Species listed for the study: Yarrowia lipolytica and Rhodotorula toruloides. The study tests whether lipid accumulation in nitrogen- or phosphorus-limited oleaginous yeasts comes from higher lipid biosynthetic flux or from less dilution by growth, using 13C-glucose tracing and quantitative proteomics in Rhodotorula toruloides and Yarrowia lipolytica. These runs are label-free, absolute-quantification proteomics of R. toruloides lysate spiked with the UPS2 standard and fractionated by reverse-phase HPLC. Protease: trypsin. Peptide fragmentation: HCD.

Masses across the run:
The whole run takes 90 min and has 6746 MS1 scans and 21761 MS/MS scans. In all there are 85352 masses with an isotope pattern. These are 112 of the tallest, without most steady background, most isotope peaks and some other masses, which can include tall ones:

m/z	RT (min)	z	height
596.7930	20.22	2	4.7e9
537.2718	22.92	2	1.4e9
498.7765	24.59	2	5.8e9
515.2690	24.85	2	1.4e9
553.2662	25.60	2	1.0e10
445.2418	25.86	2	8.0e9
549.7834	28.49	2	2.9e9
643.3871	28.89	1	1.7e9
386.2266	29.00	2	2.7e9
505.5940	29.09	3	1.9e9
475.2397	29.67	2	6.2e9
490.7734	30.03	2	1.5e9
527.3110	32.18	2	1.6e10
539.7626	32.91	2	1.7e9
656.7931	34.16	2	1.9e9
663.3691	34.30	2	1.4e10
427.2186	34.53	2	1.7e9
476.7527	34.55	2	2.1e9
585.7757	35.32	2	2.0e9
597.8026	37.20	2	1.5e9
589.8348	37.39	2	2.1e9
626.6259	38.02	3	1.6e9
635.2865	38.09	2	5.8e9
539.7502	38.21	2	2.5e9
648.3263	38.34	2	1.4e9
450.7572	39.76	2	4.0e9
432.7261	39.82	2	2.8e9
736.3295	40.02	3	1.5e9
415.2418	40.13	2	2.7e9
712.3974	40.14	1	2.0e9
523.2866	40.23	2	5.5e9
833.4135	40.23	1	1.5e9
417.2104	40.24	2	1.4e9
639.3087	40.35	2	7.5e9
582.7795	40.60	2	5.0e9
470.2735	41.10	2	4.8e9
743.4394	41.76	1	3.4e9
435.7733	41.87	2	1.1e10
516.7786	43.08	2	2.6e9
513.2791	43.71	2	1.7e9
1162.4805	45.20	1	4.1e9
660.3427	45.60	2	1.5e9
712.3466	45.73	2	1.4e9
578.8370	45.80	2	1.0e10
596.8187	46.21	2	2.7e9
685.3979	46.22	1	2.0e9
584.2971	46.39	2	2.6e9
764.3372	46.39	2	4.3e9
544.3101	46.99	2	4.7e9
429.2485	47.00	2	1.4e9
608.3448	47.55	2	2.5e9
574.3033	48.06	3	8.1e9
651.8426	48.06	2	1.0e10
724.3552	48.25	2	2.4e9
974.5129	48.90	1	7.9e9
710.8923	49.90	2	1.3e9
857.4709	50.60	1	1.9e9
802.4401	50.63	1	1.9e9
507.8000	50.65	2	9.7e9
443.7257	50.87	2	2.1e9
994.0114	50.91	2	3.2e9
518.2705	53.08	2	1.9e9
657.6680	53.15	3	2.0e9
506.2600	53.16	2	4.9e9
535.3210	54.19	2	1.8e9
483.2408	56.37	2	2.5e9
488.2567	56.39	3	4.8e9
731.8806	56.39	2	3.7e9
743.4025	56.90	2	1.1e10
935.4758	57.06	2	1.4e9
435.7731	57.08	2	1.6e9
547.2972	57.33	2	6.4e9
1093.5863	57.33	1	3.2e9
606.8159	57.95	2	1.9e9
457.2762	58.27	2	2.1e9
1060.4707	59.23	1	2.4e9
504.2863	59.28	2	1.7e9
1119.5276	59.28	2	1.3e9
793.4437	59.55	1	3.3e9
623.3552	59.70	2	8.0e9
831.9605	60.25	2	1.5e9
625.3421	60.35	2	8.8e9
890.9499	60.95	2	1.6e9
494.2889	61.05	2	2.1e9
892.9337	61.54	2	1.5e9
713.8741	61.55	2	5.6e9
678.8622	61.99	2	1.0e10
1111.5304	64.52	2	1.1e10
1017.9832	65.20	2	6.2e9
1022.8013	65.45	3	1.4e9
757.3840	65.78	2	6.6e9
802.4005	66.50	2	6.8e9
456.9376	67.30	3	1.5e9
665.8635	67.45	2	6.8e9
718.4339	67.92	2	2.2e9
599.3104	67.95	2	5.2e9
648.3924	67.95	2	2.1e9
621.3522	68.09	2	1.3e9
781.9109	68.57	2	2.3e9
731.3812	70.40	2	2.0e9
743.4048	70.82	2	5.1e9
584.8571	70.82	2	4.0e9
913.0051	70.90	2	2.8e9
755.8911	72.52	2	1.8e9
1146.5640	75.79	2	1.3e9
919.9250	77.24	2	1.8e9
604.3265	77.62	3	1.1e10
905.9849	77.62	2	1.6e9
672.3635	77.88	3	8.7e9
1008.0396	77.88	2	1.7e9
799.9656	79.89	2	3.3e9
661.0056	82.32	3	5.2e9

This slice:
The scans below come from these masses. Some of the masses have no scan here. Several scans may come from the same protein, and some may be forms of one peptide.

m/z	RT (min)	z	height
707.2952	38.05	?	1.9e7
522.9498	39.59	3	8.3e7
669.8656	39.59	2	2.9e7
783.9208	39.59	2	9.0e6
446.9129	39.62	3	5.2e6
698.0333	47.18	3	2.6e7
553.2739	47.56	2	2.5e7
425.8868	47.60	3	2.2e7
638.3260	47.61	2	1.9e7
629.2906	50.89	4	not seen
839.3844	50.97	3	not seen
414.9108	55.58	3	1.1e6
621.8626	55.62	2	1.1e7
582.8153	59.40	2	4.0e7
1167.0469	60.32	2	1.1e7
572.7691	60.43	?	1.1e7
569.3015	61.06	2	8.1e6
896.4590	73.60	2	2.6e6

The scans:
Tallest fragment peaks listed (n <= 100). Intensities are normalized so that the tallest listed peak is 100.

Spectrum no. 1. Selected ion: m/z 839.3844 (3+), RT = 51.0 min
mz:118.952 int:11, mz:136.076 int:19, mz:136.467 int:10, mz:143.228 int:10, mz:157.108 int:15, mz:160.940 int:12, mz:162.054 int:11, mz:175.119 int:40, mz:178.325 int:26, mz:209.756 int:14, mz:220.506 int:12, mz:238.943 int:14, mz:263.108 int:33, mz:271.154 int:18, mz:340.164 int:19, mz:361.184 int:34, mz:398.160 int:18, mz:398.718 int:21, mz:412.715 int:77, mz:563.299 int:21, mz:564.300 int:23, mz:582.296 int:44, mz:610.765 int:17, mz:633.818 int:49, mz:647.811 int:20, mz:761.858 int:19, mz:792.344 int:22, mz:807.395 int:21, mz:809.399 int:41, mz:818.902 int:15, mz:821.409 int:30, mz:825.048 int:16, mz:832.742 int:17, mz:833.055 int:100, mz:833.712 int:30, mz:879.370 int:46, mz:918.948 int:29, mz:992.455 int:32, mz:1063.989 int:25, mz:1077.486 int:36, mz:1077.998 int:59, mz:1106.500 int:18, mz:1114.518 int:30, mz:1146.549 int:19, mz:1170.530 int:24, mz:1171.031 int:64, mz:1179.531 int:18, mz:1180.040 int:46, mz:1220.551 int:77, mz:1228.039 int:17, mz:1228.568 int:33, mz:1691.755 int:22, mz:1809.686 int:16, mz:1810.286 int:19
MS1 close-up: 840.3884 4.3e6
Assignments:
y1 +R	175.12
y3 +GE	361.18
y8	792.34
y9 +S	879.37
y10 +L	992.46
y12 +PM	1220.55
y12^2	610.77
y23^2	1179.53
b4^2	271.15
b7^2 +PGE	412.72
b11^2	582.30
b12^2 +M	647.81
b14^2 +PM	761.86
b18^2	918.95
b21^2 +MGE	1077.49
b23^2 +GE	1170.53
y1-H2O	157.11
y23-NH3^2	1171.03
b7-NH3	807.40
b11-NH3	1146.55
b15-H2O^2	809.40
prec-NH3^3	833.06
internal PGAN	340.16
y23^2 iso1	1180.04
Possible peptides:
  RMPRPGEPGANMPMLSGGMGEGER as its M+2 isotope: 0.90

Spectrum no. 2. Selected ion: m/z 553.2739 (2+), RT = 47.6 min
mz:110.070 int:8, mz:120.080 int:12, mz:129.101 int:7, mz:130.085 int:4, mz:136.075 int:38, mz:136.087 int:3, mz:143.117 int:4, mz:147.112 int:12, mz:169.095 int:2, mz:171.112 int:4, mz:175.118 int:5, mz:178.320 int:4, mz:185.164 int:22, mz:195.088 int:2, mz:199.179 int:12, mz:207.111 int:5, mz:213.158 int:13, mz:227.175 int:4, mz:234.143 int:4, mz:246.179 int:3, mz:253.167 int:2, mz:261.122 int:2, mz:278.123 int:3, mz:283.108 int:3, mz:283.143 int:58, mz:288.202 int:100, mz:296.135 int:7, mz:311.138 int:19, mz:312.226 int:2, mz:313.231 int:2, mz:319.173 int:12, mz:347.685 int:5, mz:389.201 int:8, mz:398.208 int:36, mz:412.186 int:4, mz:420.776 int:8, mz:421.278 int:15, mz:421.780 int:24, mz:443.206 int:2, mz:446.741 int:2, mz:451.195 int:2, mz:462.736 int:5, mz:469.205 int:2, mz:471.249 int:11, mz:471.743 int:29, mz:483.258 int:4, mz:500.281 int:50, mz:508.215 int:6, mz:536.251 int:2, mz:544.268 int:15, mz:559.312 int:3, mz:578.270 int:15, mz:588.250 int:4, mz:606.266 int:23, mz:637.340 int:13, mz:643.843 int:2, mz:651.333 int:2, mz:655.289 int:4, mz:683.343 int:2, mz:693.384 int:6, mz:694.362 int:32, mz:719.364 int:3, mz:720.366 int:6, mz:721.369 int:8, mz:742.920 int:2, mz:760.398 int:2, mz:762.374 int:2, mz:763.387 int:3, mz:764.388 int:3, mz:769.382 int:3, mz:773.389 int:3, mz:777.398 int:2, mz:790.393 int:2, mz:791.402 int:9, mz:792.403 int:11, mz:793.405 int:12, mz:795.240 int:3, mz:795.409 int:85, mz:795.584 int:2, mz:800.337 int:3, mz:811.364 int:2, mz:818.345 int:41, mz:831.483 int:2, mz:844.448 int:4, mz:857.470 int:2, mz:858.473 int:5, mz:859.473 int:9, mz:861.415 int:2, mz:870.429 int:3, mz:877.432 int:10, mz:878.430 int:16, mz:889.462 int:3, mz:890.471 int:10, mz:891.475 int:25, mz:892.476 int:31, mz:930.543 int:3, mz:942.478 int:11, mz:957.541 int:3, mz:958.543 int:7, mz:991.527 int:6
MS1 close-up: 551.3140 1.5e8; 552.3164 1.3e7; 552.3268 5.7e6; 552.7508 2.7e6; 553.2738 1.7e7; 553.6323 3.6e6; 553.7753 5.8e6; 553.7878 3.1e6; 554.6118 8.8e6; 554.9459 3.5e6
Assignments:
y1 +R	175.12
y2 +L	288.20
y4 +PD	500.28
y5 +H	637.34
y5^2	319.17
y6 +G	694.36
y6^2	347.69
y7 +T	795.41
y7^2	398.21
y8 +F	942.48
y8^2	471.74
b2 +YF	311.14
b3 +T	412.19
b4 +G	469.21
b5 +H	606.27
b7 +PD	818.35
y4-NH3	483.26
y7-H2O	777.40
y7-H2O^2	389.20
y8-H2O^2	462.74
b4-H2O	451.20
b5-H2O	588.25
b7-H2O	800.34
a2	283.14
a5	578.27
prec-H2O^2	544.27
internal GH	195.09
internal TGH-H2O	278.12
internal TGH	296.14
internal FTGH	443.21
H immonium	110.07
F immonium	120.08
Y immonium	136.08
Possible peptides:
  YFTGHPDLR: 0.99

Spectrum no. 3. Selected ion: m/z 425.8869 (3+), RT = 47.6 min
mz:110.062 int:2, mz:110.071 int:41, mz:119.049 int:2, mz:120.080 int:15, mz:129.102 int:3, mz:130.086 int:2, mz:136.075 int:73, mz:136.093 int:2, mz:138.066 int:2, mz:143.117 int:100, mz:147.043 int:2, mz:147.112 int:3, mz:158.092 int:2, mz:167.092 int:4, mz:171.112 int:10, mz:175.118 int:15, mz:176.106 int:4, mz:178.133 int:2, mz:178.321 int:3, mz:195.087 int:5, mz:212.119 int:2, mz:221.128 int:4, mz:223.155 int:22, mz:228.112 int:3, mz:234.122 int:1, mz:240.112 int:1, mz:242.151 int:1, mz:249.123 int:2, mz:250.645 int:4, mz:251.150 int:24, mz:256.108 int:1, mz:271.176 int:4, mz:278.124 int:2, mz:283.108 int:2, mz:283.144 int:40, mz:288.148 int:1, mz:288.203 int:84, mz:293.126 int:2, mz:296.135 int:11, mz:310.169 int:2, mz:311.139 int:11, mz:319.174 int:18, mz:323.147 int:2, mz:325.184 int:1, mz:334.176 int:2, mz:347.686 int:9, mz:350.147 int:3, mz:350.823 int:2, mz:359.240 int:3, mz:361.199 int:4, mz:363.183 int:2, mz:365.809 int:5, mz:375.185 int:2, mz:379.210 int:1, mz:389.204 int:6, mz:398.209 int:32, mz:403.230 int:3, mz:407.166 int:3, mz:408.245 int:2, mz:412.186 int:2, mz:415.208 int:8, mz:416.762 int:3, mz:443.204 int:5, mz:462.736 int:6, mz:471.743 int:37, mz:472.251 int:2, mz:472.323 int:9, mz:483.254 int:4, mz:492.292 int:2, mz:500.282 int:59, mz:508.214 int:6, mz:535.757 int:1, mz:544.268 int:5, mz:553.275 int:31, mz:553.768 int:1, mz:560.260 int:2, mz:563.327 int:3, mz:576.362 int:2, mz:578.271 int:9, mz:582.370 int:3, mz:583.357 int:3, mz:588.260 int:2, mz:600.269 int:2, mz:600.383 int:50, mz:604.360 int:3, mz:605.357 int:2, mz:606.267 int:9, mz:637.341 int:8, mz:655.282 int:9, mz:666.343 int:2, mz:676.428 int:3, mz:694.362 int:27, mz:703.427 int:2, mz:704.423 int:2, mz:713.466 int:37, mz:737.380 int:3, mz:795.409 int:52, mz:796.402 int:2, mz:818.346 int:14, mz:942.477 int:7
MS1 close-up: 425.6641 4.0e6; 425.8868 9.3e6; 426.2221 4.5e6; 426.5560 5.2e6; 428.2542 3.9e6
Relative to scan 2, the neutral mass is about 170.11 Da heavier. Shared peaks include that scan's y5, y5^2, y6, y6^2, y7, y7^2, y8 and y8^2.
Assignments:
y1 +R	175.12
y2 +L	288.20
y3 +D	403.23
y4 +P	500.28
y4^2	250.65
y5 +H	637.34
y5^2	319.17
y6 +G	694.36
y6^2	347.69
y7 +T	795.41
y7^2	398.21
y8 +F	942.48
y8^2	471.74
y9^2 +Y	553.28
b2 +GI	171.11
b3 +Y	334.18
y1-NH3	158.09
y2-NH3	271.18
y2-NH3^2	136.09
y4-NH3	483.25
y5-H2O^2	310.17
y7-H2O^2	389.20
y8-H2O^2	462.74
y9-H2O^2	544.27
a2	143.12
internal GH-CO	167.09
internal GH	195.09
internal FT-CO	221.13
internal FT	249.12
internal TGH-H2O	278.12
internal YF-CO	283.14
internal TGH	296.14
internal YF	311.14
internal HPD	350.15
internal GHPD	407.17
internal YFT	412.19
internal FTGH	443.20
H immonium	110.07
F immonium	120.08
Y immonium	136.08
Possible peptides:
  GIYFTGHPDLR: 0.99

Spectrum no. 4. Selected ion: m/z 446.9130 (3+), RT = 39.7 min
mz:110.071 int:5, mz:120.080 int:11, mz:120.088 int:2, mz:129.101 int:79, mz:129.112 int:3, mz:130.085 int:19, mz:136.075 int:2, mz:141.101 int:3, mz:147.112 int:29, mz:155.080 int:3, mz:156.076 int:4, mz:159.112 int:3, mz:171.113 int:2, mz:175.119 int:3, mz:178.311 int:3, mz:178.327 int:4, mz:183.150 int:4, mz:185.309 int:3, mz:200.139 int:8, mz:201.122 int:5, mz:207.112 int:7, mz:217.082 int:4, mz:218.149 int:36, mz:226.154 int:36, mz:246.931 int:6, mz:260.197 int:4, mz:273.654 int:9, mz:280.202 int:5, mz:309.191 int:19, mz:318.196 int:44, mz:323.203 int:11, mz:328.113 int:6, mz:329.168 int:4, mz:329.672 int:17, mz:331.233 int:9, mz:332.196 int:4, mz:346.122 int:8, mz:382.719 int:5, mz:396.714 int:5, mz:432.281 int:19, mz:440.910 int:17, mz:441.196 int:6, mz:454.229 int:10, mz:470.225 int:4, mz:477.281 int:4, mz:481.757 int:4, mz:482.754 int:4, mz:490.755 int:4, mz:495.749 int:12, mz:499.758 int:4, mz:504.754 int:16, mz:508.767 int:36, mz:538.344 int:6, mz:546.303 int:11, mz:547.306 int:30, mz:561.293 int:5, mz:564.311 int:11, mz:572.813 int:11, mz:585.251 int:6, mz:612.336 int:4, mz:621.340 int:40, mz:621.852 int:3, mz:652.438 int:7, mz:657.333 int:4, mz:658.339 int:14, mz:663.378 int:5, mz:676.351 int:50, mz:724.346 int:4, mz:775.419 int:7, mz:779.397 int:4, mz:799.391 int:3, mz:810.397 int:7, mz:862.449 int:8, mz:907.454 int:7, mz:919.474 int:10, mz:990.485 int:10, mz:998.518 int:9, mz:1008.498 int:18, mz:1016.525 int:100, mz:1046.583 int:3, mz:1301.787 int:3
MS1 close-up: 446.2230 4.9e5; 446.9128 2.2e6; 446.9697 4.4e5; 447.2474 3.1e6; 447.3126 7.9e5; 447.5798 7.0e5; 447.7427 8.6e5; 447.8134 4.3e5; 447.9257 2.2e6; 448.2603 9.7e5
Assignments:
y1 +K	147.11
y2 +A	218.15
y3 +I	331.23
y4 +T	432.28
y5 +D	547.31
y6 +E	676.35
y7 +V	775.42
y8 +S	862.45
y9 +G	919.47
y10 +P	1016.53
y10^2	508.77
y11^2 +K	572.81
y12^2 +P	621.34
b3 +PPK	323.20
b5 +PG	477.28
b6 +S	564.31
b7 +V	663.38
b7^2	332.20
b8^2 +E	396.71
b9 +D	907.45
b9^2	454.23
b10 +T	1008.50
b10^2	504.75
b11^2 +I	561.29
y1-H2O	129.10
y1-NH3	130.09
y2-H2O	200.14
y2-NH3	201.12
y6-H2O	658.34
y6-H2O^2	329.67
y10-H2O	998.52
y10-H2O^2	499.76
y12-H2O^2	612.34
b6-H2O	546.30
b6-H2O^2	273.65
b10-H2O	990.49
b10-H2O^2	495.75
prec-H2O^3	440.91
internal PG	155.08
internal DT	217.08
internal PK	226.15
internal EDT-H2O	328.11
internal EDT	346.12
internal PGSVE	470.23
internal PGSVED	585.25
Possible peptides:
  PPKPGSVEDTIAK: 0.99

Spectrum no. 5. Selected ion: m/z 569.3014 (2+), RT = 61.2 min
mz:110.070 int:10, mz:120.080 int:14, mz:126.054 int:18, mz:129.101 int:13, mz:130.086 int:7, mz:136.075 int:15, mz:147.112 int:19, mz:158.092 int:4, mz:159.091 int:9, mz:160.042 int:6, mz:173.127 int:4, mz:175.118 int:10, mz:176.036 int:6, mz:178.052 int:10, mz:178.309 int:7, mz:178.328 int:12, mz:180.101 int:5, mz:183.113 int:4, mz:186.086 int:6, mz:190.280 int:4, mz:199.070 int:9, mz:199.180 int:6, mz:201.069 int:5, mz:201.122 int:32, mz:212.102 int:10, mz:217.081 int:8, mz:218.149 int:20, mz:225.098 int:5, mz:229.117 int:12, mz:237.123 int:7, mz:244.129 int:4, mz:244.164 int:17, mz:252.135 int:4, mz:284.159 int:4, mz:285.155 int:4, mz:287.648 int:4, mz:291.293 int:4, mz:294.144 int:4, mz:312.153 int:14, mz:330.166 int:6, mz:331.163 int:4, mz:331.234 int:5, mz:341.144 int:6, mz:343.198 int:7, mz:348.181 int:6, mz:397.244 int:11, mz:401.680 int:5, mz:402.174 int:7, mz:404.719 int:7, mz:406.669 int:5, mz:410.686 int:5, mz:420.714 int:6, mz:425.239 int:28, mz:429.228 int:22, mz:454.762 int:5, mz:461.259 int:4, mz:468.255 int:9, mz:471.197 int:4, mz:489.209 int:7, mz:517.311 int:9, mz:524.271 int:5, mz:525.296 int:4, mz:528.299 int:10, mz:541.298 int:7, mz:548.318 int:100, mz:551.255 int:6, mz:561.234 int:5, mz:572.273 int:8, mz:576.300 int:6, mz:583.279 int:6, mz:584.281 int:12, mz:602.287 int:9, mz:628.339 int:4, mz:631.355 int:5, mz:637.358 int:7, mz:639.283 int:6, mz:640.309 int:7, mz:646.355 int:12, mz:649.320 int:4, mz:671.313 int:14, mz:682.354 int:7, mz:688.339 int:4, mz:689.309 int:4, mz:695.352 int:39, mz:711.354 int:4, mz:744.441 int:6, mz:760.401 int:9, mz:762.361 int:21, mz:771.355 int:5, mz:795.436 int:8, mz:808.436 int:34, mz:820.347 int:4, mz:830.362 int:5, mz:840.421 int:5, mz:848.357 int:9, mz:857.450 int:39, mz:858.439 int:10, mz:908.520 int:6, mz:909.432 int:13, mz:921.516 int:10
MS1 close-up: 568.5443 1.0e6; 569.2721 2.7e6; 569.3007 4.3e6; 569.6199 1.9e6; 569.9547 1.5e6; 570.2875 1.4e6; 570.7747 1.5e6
Assignments:
y1 +R	175.12
y4 +PYL	548.32
y5 +M(+15.99)	695.35
y5^2	348.18
y6 +L	808.44
y6^2	404.72
y7 +I	921.52
y7^2	461.26
b2 +ES	217.08
b3 +I	330.17
y1-NH3	158.09
y5-CH4SO	631.36
y6-CH4SO	744.44
b2-H2O	199.07
b3-H2O	312.15
b4-H2O	425.24
b5-H2O	572.27
Y immonium	136.08
Possible peptides:
  ESILM(+15.99)PYLR: 0.70
  ESLLM(+15.99)PYLR: 0.25

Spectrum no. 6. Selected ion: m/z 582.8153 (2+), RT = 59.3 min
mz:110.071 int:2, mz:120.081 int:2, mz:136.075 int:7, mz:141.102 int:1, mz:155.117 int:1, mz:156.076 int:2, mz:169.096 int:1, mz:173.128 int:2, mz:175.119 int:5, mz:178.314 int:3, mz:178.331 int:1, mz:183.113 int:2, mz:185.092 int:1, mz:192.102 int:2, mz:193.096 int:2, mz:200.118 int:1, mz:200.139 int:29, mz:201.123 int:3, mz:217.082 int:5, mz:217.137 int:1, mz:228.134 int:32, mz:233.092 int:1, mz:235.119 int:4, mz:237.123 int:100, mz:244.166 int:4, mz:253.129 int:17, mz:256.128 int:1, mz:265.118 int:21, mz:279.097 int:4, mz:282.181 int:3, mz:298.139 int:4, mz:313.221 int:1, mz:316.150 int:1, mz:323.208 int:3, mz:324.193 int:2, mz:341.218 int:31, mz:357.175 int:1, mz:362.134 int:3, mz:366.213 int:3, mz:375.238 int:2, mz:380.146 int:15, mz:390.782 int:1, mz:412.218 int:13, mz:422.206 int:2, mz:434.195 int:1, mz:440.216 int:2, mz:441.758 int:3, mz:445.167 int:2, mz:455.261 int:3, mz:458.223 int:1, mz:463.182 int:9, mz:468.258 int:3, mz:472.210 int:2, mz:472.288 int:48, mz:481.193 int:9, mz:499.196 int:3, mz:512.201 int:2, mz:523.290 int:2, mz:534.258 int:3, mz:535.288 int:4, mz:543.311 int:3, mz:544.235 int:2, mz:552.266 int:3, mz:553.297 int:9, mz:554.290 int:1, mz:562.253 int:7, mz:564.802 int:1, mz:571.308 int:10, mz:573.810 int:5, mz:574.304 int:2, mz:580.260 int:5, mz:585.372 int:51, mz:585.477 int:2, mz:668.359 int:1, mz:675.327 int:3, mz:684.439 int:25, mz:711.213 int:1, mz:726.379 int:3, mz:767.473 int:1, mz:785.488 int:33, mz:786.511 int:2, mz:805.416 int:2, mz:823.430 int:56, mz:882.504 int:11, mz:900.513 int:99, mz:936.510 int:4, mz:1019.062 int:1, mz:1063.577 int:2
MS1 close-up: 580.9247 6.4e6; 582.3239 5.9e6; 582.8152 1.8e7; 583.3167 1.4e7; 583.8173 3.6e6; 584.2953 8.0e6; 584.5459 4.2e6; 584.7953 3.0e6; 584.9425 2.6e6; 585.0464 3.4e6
Assignments:
y1 +R	175.12
y3 +SL	375.24
y4 +P	472.29
y5 +L	585.37
y6 +V	684.44
y7 +T	785.49
y8 +D	900.51
y9 +Y	1063.58
b2 +TY	265.12
b3 +D	380.15
b4 +T	481.19
b5 +V	580.26
y4-NH3	455.26
y7-H2O	767.47
y8-H2O	882.50
y8-H2O^2	441.76
y9-H2O^2	523.29
b3-H2O	362.13
b4-H2O	463.18
b5-H2O	562.25
a2	237.12
a5	552.27
prec-H2O^2	573.81
prec-NH3^2	574.30
internal TV-CO	173.13
internal TV-H2O	183.11
internal PS	185.09
internal TV	201.12
internal DT	217.08
internal YD	279.10
internal DTV-H2O	298.14
internal DTV	316.15
Y immonium	136.08
Possible peptides:
  TYDTVLPSLR: 0.99

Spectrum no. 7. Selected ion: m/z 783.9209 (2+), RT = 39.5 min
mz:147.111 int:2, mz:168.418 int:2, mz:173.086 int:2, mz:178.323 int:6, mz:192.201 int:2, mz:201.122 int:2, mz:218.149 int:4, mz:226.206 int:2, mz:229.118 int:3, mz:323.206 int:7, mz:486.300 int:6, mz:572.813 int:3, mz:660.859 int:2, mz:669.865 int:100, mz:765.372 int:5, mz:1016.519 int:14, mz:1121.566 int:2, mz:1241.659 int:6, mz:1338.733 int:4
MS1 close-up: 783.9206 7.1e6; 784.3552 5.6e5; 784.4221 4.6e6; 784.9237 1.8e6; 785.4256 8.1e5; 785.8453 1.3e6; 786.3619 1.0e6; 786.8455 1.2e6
Relative to scan 4, the neutral mass is about 228.11 Da heavier. The two peak together, so the shorter may have broken off the longer in the ion source. Shared peaks include that scan's y1, y2, y10 and y11^2.
Assignments:
y1 +K	147.11
y2 +A	218.15
y10	1016.52
y11^2 +K	572.81
y12 +P	1241.66
y13 +P	1338.73
y13^2	669.87
b2 +VE	229.12
y13-H2O^2	660.86
a2	201.12
internal PPK	323.21
Possible peptides:
  VEPPKPGSVEDTIAK: 0.90

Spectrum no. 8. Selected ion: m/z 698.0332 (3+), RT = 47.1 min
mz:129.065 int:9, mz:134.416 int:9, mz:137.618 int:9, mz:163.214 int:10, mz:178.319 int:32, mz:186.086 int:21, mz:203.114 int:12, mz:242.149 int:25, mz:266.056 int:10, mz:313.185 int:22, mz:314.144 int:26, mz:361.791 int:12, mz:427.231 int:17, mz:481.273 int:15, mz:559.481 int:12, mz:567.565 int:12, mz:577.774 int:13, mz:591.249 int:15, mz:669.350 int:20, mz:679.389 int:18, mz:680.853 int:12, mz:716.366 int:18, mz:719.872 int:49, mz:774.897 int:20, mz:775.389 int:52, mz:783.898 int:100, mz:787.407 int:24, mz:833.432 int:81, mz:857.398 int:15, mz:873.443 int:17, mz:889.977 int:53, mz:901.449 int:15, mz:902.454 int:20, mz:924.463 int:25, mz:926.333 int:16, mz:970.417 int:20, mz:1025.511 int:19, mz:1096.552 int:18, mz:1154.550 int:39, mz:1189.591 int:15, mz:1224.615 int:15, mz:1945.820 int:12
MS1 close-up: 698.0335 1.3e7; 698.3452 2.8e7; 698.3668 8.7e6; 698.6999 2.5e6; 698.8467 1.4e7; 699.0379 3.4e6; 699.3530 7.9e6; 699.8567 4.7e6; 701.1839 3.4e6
Assignments:
y6	716.37
y7 +A	787.41
y8 +H	924.46
y9 +T	1025.51
y10 +A	1096.55
y11 +Q	1224.62
y12^2 +L	669.35
y13^2 +T	719.87
y14^2 +Q	783.90
y15^2 +V	833.43
y16^2 +L	889.98
b2 +AG	129.07
b3 +G	186.09
b4 +Q	314.14
b5 +L	427.23
y14-H2O^2	774.90
y14-NH3^2	775.39
b18-NH3^2	901.45
internal QL	242.15
internal LQA	313.19
Possible peptides:
  AGGQLVQTLQATHAAQNEVR: 0.99

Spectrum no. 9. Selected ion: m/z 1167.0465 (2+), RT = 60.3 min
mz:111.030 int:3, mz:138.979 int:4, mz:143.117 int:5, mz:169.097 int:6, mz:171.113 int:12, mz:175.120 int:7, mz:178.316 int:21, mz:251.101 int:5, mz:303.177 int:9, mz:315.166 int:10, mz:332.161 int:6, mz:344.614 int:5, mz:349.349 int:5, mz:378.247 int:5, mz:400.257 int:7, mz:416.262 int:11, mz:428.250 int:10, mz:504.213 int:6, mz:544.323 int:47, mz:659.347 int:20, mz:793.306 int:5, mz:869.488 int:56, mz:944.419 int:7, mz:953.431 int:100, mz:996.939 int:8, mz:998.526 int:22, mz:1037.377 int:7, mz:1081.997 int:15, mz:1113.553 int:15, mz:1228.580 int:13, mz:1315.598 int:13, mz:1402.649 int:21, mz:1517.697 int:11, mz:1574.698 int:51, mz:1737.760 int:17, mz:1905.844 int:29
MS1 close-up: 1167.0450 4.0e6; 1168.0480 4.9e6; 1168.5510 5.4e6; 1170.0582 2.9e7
Assignments:
y1 +R	175.12
y2 +Q	303.18
y3 +L	416.26
y5 +GA	544.32
y6 +D	659.35
y8 +PI	869.49
y9 +E	998.53
y10 +D	1113.55
y11 +D	1228.58
y12 +S	1315.60
y13 +S	1402.65
y15 +GD	1574.70
y16 +Y	1737.76
y18 +PA	1905.84
y18^2	953.43
y19^2 +S	996.94
y21^2 +IG	1082.00
b2 +AV	171.11
b5 +IGS	428.25
y18-H2O^2	944.42
a2	143.12
a5	400.26
internal PA	169.10
internal PAY	332.16
internal PAYGD	504.21
Possible peptides:
  AVIGSPAYGDSSDDEPIDGALQR: 0.99

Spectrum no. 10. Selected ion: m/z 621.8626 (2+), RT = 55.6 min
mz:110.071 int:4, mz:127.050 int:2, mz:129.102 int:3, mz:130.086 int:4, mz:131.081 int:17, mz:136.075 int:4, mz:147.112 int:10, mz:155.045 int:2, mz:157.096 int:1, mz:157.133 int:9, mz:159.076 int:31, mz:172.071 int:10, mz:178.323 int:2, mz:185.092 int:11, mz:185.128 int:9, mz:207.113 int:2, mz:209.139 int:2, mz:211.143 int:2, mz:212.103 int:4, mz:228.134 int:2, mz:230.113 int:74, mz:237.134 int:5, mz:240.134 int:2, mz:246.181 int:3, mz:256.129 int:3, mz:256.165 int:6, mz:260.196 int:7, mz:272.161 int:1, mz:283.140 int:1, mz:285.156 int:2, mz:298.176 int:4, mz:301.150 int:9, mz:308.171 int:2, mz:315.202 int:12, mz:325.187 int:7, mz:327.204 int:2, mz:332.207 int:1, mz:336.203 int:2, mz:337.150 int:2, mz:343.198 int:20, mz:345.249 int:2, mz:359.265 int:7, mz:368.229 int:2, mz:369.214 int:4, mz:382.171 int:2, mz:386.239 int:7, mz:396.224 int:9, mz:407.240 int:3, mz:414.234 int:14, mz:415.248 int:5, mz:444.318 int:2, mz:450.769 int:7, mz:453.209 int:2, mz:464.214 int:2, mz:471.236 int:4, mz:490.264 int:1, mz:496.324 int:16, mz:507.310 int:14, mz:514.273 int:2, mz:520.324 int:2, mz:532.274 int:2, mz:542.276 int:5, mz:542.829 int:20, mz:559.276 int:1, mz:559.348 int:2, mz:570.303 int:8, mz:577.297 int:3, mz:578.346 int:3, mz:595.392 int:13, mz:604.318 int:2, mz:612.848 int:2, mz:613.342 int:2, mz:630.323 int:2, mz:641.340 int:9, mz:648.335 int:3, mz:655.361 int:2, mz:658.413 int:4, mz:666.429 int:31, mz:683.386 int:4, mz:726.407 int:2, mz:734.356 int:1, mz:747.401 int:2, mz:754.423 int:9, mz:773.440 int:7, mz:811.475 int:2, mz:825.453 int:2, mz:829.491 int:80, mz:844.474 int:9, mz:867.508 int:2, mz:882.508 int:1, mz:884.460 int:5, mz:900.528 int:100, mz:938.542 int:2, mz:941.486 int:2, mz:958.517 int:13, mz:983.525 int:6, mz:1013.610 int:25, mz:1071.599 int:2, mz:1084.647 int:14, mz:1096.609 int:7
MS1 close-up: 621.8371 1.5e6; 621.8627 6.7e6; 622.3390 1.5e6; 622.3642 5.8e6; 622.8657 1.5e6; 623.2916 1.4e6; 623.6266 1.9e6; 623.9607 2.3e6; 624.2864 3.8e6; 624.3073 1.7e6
Assignments:
y1 +K	147.11
y2 +L	260.20
y3 +V	359.27
y4 +H	496.32
y5 +V	595.39
y6 +A	666.43
y7 +Y	829.49
y7^2	415.25
y8 +A	900.53
y8^2	450.77
y9 +L	1013.61
y9^2	507.31
y10 +A	1084.65
y10^2	542.83
y11^2 +A	578.35
b2 +SA	159.08
b3 +A	230.11
b4 +L	343.20
b5 +A	414.23
b6 +Y	577.30
b7 +A	648.34
b8 +V	747.40
b9 +H	884.46
b10 +V	983.53
b11 +L	1096.61
y1-H2O	129.10
y1-NH3	130.09
b3-H2O	212.10
b4-H2O	325.19
b5-H2O	396.22
b7-H2O	630.32
a2	131.08
a4	315.20
a5	386.24
internal AL-CO	157.13
internal AL	185.13
internal VH-CO	209.14
internal VH	237.13
internal AAL	256.17
internal AVH	308.17
internal AALA	327.20
internal VHV	336.20
internal AVHV	407.24
internal YAVH	471.24
H immonium	110.07
Y immonium	136.08
Possible peptides:
  SAALAYAVHVLK: 0.99

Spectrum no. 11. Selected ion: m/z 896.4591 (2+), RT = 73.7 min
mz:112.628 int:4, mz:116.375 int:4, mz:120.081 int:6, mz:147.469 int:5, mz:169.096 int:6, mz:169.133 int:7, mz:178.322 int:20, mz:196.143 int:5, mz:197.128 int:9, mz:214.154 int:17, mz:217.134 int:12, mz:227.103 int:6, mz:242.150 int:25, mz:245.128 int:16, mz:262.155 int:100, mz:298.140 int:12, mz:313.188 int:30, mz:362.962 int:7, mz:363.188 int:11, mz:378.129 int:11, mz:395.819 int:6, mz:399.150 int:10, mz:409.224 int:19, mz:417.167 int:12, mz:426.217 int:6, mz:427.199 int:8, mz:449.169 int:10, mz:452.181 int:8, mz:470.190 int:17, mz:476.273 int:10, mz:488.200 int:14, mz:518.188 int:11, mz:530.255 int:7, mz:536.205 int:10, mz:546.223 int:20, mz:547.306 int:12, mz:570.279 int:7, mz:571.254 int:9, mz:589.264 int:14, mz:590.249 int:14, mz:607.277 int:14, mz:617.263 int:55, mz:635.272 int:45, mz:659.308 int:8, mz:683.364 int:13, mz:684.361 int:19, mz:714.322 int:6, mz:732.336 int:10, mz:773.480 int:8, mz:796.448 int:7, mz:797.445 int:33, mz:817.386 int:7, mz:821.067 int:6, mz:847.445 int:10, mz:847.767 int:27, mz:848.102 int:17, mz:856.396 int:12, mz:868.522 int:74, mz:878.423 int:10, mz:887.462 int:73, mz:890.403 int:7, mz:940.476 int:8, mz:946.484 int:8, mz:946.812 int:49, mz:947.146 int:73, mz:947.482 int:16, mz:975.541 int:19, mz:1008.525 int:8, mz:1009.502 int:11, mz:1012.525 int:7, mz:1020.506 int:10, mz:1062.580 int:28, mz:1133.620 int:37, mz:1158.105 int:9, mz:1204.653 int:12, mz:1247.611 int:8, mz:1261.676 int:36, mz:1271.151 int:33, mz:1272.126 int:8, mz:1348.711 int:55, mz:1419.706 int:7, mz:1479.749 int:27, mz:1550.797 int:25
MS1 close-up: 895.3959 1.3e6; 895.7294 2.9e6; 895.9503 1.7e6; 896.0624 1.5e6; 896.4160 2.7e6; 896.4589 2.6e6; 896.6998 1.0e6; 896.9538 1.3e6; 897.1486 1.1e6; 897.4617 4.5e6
Assignments:
y3 +TDK	363.19
y4 +L	476.27
y5 +A	547.31
y7 +IL	773.48
y9 +SD	975.54
y10 +S	1062.58
y11 +A	1133.62
y12 +A	1204.65
y13 +G	1261.68
y14 +S	1348.71
y15 +M	1479.75
y16 +A	1550.80
b2 +QL	242.15
b3 +A	313.19
b7	659.31
b9 +AS	817.39
b4-H2O	426.22
b4-NH3	427.20
b6-H2O	570.28
b6-NH3	571.25
a2	214.15
prec-H2O^2	887.46
Possible peptides:
  QLAMSGAASSDILALTDK: 0.99

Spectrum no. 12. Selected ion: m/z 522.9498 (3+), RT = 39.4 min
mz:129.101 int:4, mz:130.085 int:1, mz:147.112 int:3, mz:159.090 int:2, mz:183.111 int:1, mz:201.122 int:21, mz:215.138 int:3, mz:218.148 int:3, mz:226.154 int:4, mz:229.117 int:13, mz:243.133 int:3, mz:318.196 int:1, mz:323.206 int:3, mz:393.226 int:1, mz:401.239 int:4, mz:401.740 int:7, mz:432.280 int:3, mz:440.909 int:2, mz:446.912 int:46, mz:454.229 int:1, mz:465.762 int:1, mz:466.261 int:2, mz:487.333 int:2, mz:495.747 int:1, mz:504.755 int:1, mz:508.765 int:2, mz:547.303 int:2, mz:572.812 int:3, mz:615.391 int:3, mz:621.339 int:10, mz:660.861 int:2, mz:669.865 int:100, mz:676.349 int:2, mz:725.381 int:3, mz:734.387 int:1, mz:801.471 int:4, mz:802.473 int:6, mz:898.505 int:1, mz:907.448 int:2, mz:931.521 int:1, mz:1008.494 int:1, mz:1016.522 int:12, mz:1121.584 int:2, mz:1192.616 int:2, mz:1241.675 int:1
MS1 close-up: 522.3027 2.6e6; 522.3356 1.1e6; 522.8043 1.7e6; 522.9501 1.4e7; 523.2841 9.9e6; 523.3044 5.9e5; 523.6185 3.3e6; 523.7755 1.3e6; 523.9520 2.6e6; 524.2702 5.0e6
Same neutral mass as scan 7, in a different charge state and at about the same time. The peaks in common include that scan's b2, y1, y2, y10, y11^2, y12 and y13^2.
Assignments:
y1 +K	147.11
y2 +A	218.15
y4 +TI	432.28
y5 +D	547.30
y6 +E	676.35
y10	1016.52
y10^2	508.77
y11^2 +K	572.81
y12 +P	1241.68
y12^2	621.34
y13^2 +P	669.87
y13^3	446.91
y14^2 +E	734.39
b2 +VE	229.12
y1-H2O	129.10
y1-NH3	130.09
y13-H2O^2	660.86
y14-H2O^2	725.38
a2	201.12
internal TI	215.14
internal PK	226.15
internal PPK	323.21
Possible peptides:
  VEPPKPGSVEDTIAK: 0.99

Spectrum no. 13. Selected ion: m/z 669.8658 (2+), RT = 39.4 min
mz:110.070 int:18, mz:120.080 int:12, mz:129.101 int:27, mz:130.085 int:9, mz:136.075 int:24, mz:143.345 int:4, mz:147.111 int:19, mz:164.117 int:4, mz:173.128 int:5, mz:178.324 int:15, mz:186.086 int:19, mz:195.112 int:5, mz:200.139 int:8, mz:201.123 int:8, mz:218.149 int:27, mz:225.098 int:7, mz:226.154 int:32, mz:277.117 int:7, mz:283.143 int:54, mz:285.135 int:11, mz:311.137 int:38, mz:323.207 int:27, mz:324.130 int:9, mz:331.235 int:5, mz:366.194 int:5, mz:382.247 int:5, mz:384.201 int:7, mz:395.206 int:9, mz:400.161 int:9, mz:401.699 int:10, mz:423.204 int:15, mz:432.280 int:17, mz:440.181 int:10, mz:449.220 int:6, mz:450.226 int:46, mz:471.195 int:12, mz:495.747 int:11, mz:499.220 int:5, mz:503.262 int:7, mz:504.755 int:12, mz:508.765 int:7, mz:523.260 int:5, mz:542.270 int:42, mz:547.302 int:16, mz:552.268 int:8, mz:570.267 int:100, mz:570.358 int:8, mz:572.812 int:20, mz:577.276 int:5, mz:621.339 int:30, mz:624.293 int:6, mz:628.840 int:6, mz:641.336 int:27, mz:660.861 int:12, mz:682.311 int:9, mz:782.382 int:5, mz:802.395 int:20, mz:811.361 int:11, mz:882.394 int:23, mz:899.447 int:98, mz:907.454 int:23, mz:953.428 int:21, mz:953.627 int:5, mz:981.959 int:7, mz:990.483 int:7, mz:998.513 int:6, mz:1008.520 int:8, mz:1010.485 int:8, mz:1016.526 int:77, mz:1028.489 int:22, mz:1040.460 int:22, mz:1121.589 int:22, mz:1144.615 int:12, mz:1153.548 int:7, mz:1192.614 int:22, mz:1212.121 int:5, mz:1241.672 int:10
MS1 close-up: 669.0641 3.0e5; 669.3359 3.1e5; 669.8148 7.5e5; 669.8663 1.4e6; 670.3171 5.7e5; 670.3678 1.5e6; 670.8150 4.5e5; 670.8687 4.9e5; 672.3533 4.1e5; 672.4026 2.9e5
Same neutral mass as scan 4, at another charge and at about the same time. The peaks in common include scan 4's y2, y3, y4, y5, y10, y10^2, y11^2 and y12^2.
Assignments:
y1 +K	147.11
y2 +A	218.15
y3 +I	331.24
y4 +T	432.28
y5 +D	547.30
y10	1016.53
y10^2	508.77
y11 +K	1144.62
y11^2	572.81
y12 +P	1241.67
y12^2	621.34
b2 +PP	195.11
b3 +K	323.21
b9	907.45
b10^2 +T	504.76
b11 +I	1121.59
b12 +A	1192.61
y1-H2O	129.10
y1-NH3	130.09
y2-H2O	200.14
y2-NH3	201.12
y10-H2O	998.51
b10-H2O	990.48
b10-H2O^2	495.75
prec-H2O^2	660.86
Possible peptides:
  PPKPGSVEDTIAK: 0.99

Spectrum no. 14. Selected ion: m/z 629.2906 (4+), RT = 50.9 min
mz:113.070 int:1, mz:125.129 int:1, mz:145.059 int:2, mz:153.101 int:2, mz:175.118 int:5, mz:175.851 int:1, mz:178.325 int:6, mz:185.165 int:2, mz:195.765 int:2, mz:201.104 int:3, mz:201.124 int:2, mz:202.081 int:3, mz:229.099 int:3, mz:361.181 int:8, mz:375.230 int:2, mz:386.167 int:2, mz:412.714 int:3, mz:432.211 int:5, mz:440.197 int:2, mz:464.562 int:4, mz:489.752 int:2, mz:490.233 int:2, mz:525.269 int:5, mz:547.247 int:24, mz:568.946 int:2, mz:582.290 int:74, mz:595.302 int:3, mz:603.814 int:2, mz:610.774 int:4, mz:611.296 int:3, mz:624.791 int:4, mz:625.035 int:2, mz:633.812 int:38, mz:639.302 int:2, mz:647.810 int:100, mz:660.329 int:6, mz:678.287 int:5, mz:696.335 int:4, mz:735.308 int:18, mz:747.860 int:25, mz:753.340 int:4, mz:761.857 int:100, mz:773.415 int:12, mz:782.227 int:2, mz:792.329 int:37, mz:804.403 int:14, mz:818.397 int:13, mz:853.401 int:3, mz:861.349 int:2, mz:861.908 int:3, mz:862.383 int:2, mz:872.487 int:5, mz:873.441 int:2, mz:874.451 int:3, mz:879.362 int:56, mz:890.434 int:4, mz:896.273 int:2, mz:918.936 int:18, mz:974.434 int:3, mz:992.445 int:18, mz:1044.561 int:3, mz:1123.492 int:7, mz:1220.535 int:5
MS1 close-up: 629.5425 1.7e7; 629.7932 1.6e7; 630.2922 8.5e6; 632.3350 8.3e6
Assignments:
y1 +R	175.12
y3 +GE	361.18
y5 +GE	547.25
y6 +M	678.29
y7 +G	735.31
y8 +G	792.33
y9 +S	879.36
y10 +L	992.45
y11 +M	1123.49
y12 +P	1220.54
y12^2	610.77
b7^2	412.71
b9^2 +PG	489.75
b10^2 +A	525.27
b11^2 +N	582.29
b12^2 +M	647.81
b12^3	432.21
b13^2 +P	696.34
b13^3	464.56
b14^2 +M	761.86
b15^2 +L	818.40
b16^2 +S	861.91
b17^2 +G	890.43
b18^2 +G	918.94
y9-H2O	861.35
y10-H2O	974.43
b12-NH3^2	639.30
b14-NH3^2	753.34
b16-NH3^2	853.40
prec-H2O^4	624.79
prec-NH3^4	625.04
internal SG	145.06
internal MP-CO	201.10
internal LS	201.12
internal SGG	202.08
internal MP	229.10
Possible peptides:
  RMPRPGEPGANMPMLSGGMGEGER: 0.99
Apparently also in the isolation window: VGNDVIDLEGAR (2+), giving b4 386.17, y6 660.33, y7 773.42, y8 872.49

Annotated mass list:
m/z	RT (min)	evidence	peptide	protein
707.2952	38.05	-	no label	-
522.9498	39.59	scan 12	VEPPKPGSVEDTIAK	Carbonic anhydrase (A0A061BHF2)
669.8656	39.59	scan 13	PPKPGSVEDTIAK	Carbonic anhydrase (A0A061BHF2)
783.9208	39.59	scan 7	VEPPKPGSVEDTIAK	Carbonic anhydrase (A0A061BHF2)
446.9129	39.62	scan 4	PPKPGSVEDTIAK	Carbonic anhydrase (A0A061BHF2)
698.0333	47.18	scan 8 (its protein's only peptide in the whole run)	AGGQLVQTLQATHAAQNEVR	Endoplasmic oxidoreductin 1 (A0A0K3CCY4) (rests on one peptide)
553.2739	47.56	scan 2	YFTGHPDLR	NADH:ubiquinone oxidoreductase 30kDa subunit domain-containing protein (A0A2S9ZWC2)
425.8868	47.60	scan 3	GIYFTGHPDLR	NADH:ubiquinone oxidoreductase 30kDa subunit domain-containing protein (A0A2S9ZWC2)
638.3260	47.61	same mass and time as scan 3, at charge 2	GIYFTGHPDLR	NADH:ubiquinone oxidoreductase 30kDa subunit domain-containing protein (A0A2S9ZWC2)
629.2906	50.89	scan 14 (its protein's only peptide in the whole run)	RMPRPGEPGANMPMLSGGMGEGER	Uncharacterized protein (A0A2T0ACQ0) (rests on one peptide)
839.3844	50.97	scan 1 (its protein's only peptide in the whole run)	RMPRPGEPGANMPMLSGGMGEGER as its M+2 isotope	Uncharacterized protein (A0A2T0ACQ0) (rests on one peptide)
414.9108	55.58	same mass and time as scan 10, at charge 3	SAALAYAVHVLK	Carbonic anhydrase (A0A061BHF2)
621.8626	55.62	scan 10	SAALAYAVHVLK	Carbonic anhydrase (A0A061BHF2)
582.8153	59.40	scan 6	TYDTVLPSLR	BY PROTMAP: gi|472585609|gb|EMS23160.1| regulatory protein Ral2 [Rhodosporidium toruloides NP11] gi|647400705|emb|CDR46396.1| RHTO0S12e04038g1_1 [Rhodosporidium toruloides] (A0A0K3CNW6)
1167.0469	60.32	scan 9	AVIGSPAYGDSSDDEPIDGALQR	BY PROTMAP: gi|472585609|gb|EMS23160.1| regulatory protein Ral2 [Rhodosporidium toruloides NP11] gi|647400705|emb|CDR46396.1| RHTO0S12e04038g1_1 [Rhodosporidium toruloides] (A0A0K3CNW6)
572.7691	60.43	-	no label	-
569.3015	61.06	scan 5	ESILM(+15.99)PYLR (I or L uncertain)	cysteine--tRNA ligase (A0A061B3H2)
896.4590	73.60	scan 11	QLAMSGAASSDILALTDK	cysteine--tRNA ligase (A0A061B3H2)

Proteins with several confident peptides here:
- Scans 2 and 3: 2 peptides of NADH:ubiquinone oxidoreductase 30kDa subunit domain-containing protein (AAT19DRAFT_11702, A0A2S9ZWC2). These scans cover residues 188-198 of its 289 residues.
- Scans 4, 7, 10, 12 and 13: 3 peptides of Carbonic anhydrase (RHTO0S_14e02124g, A0A061BHF2). These scans cover residues 82-93 and 128-142 of its 243 residues.
- Scans 5 and 11: 2 peptides of cysteine--tRNA ligase (RHTO0S_09e04852g, A0A061B3H2). These scans cover residues 685-693 and 704-721 of its 852 residues.
- Scans 6 and 9: 2 peptides of BY PROTMAP: gi|472585609|gb|EMS23160.1| regulatory protein Ral2 [Rhodosporidium toruloides NP11] gi|647400705|emb|CDR46396.1| RHTO0S12e04038g1_1 [Rhodosporidium toruloides] (FGENESH: predicted gene_14.99, A0A0K3CNW6). These scans cover residues 482-504 and 576-585 of its 1018 residues.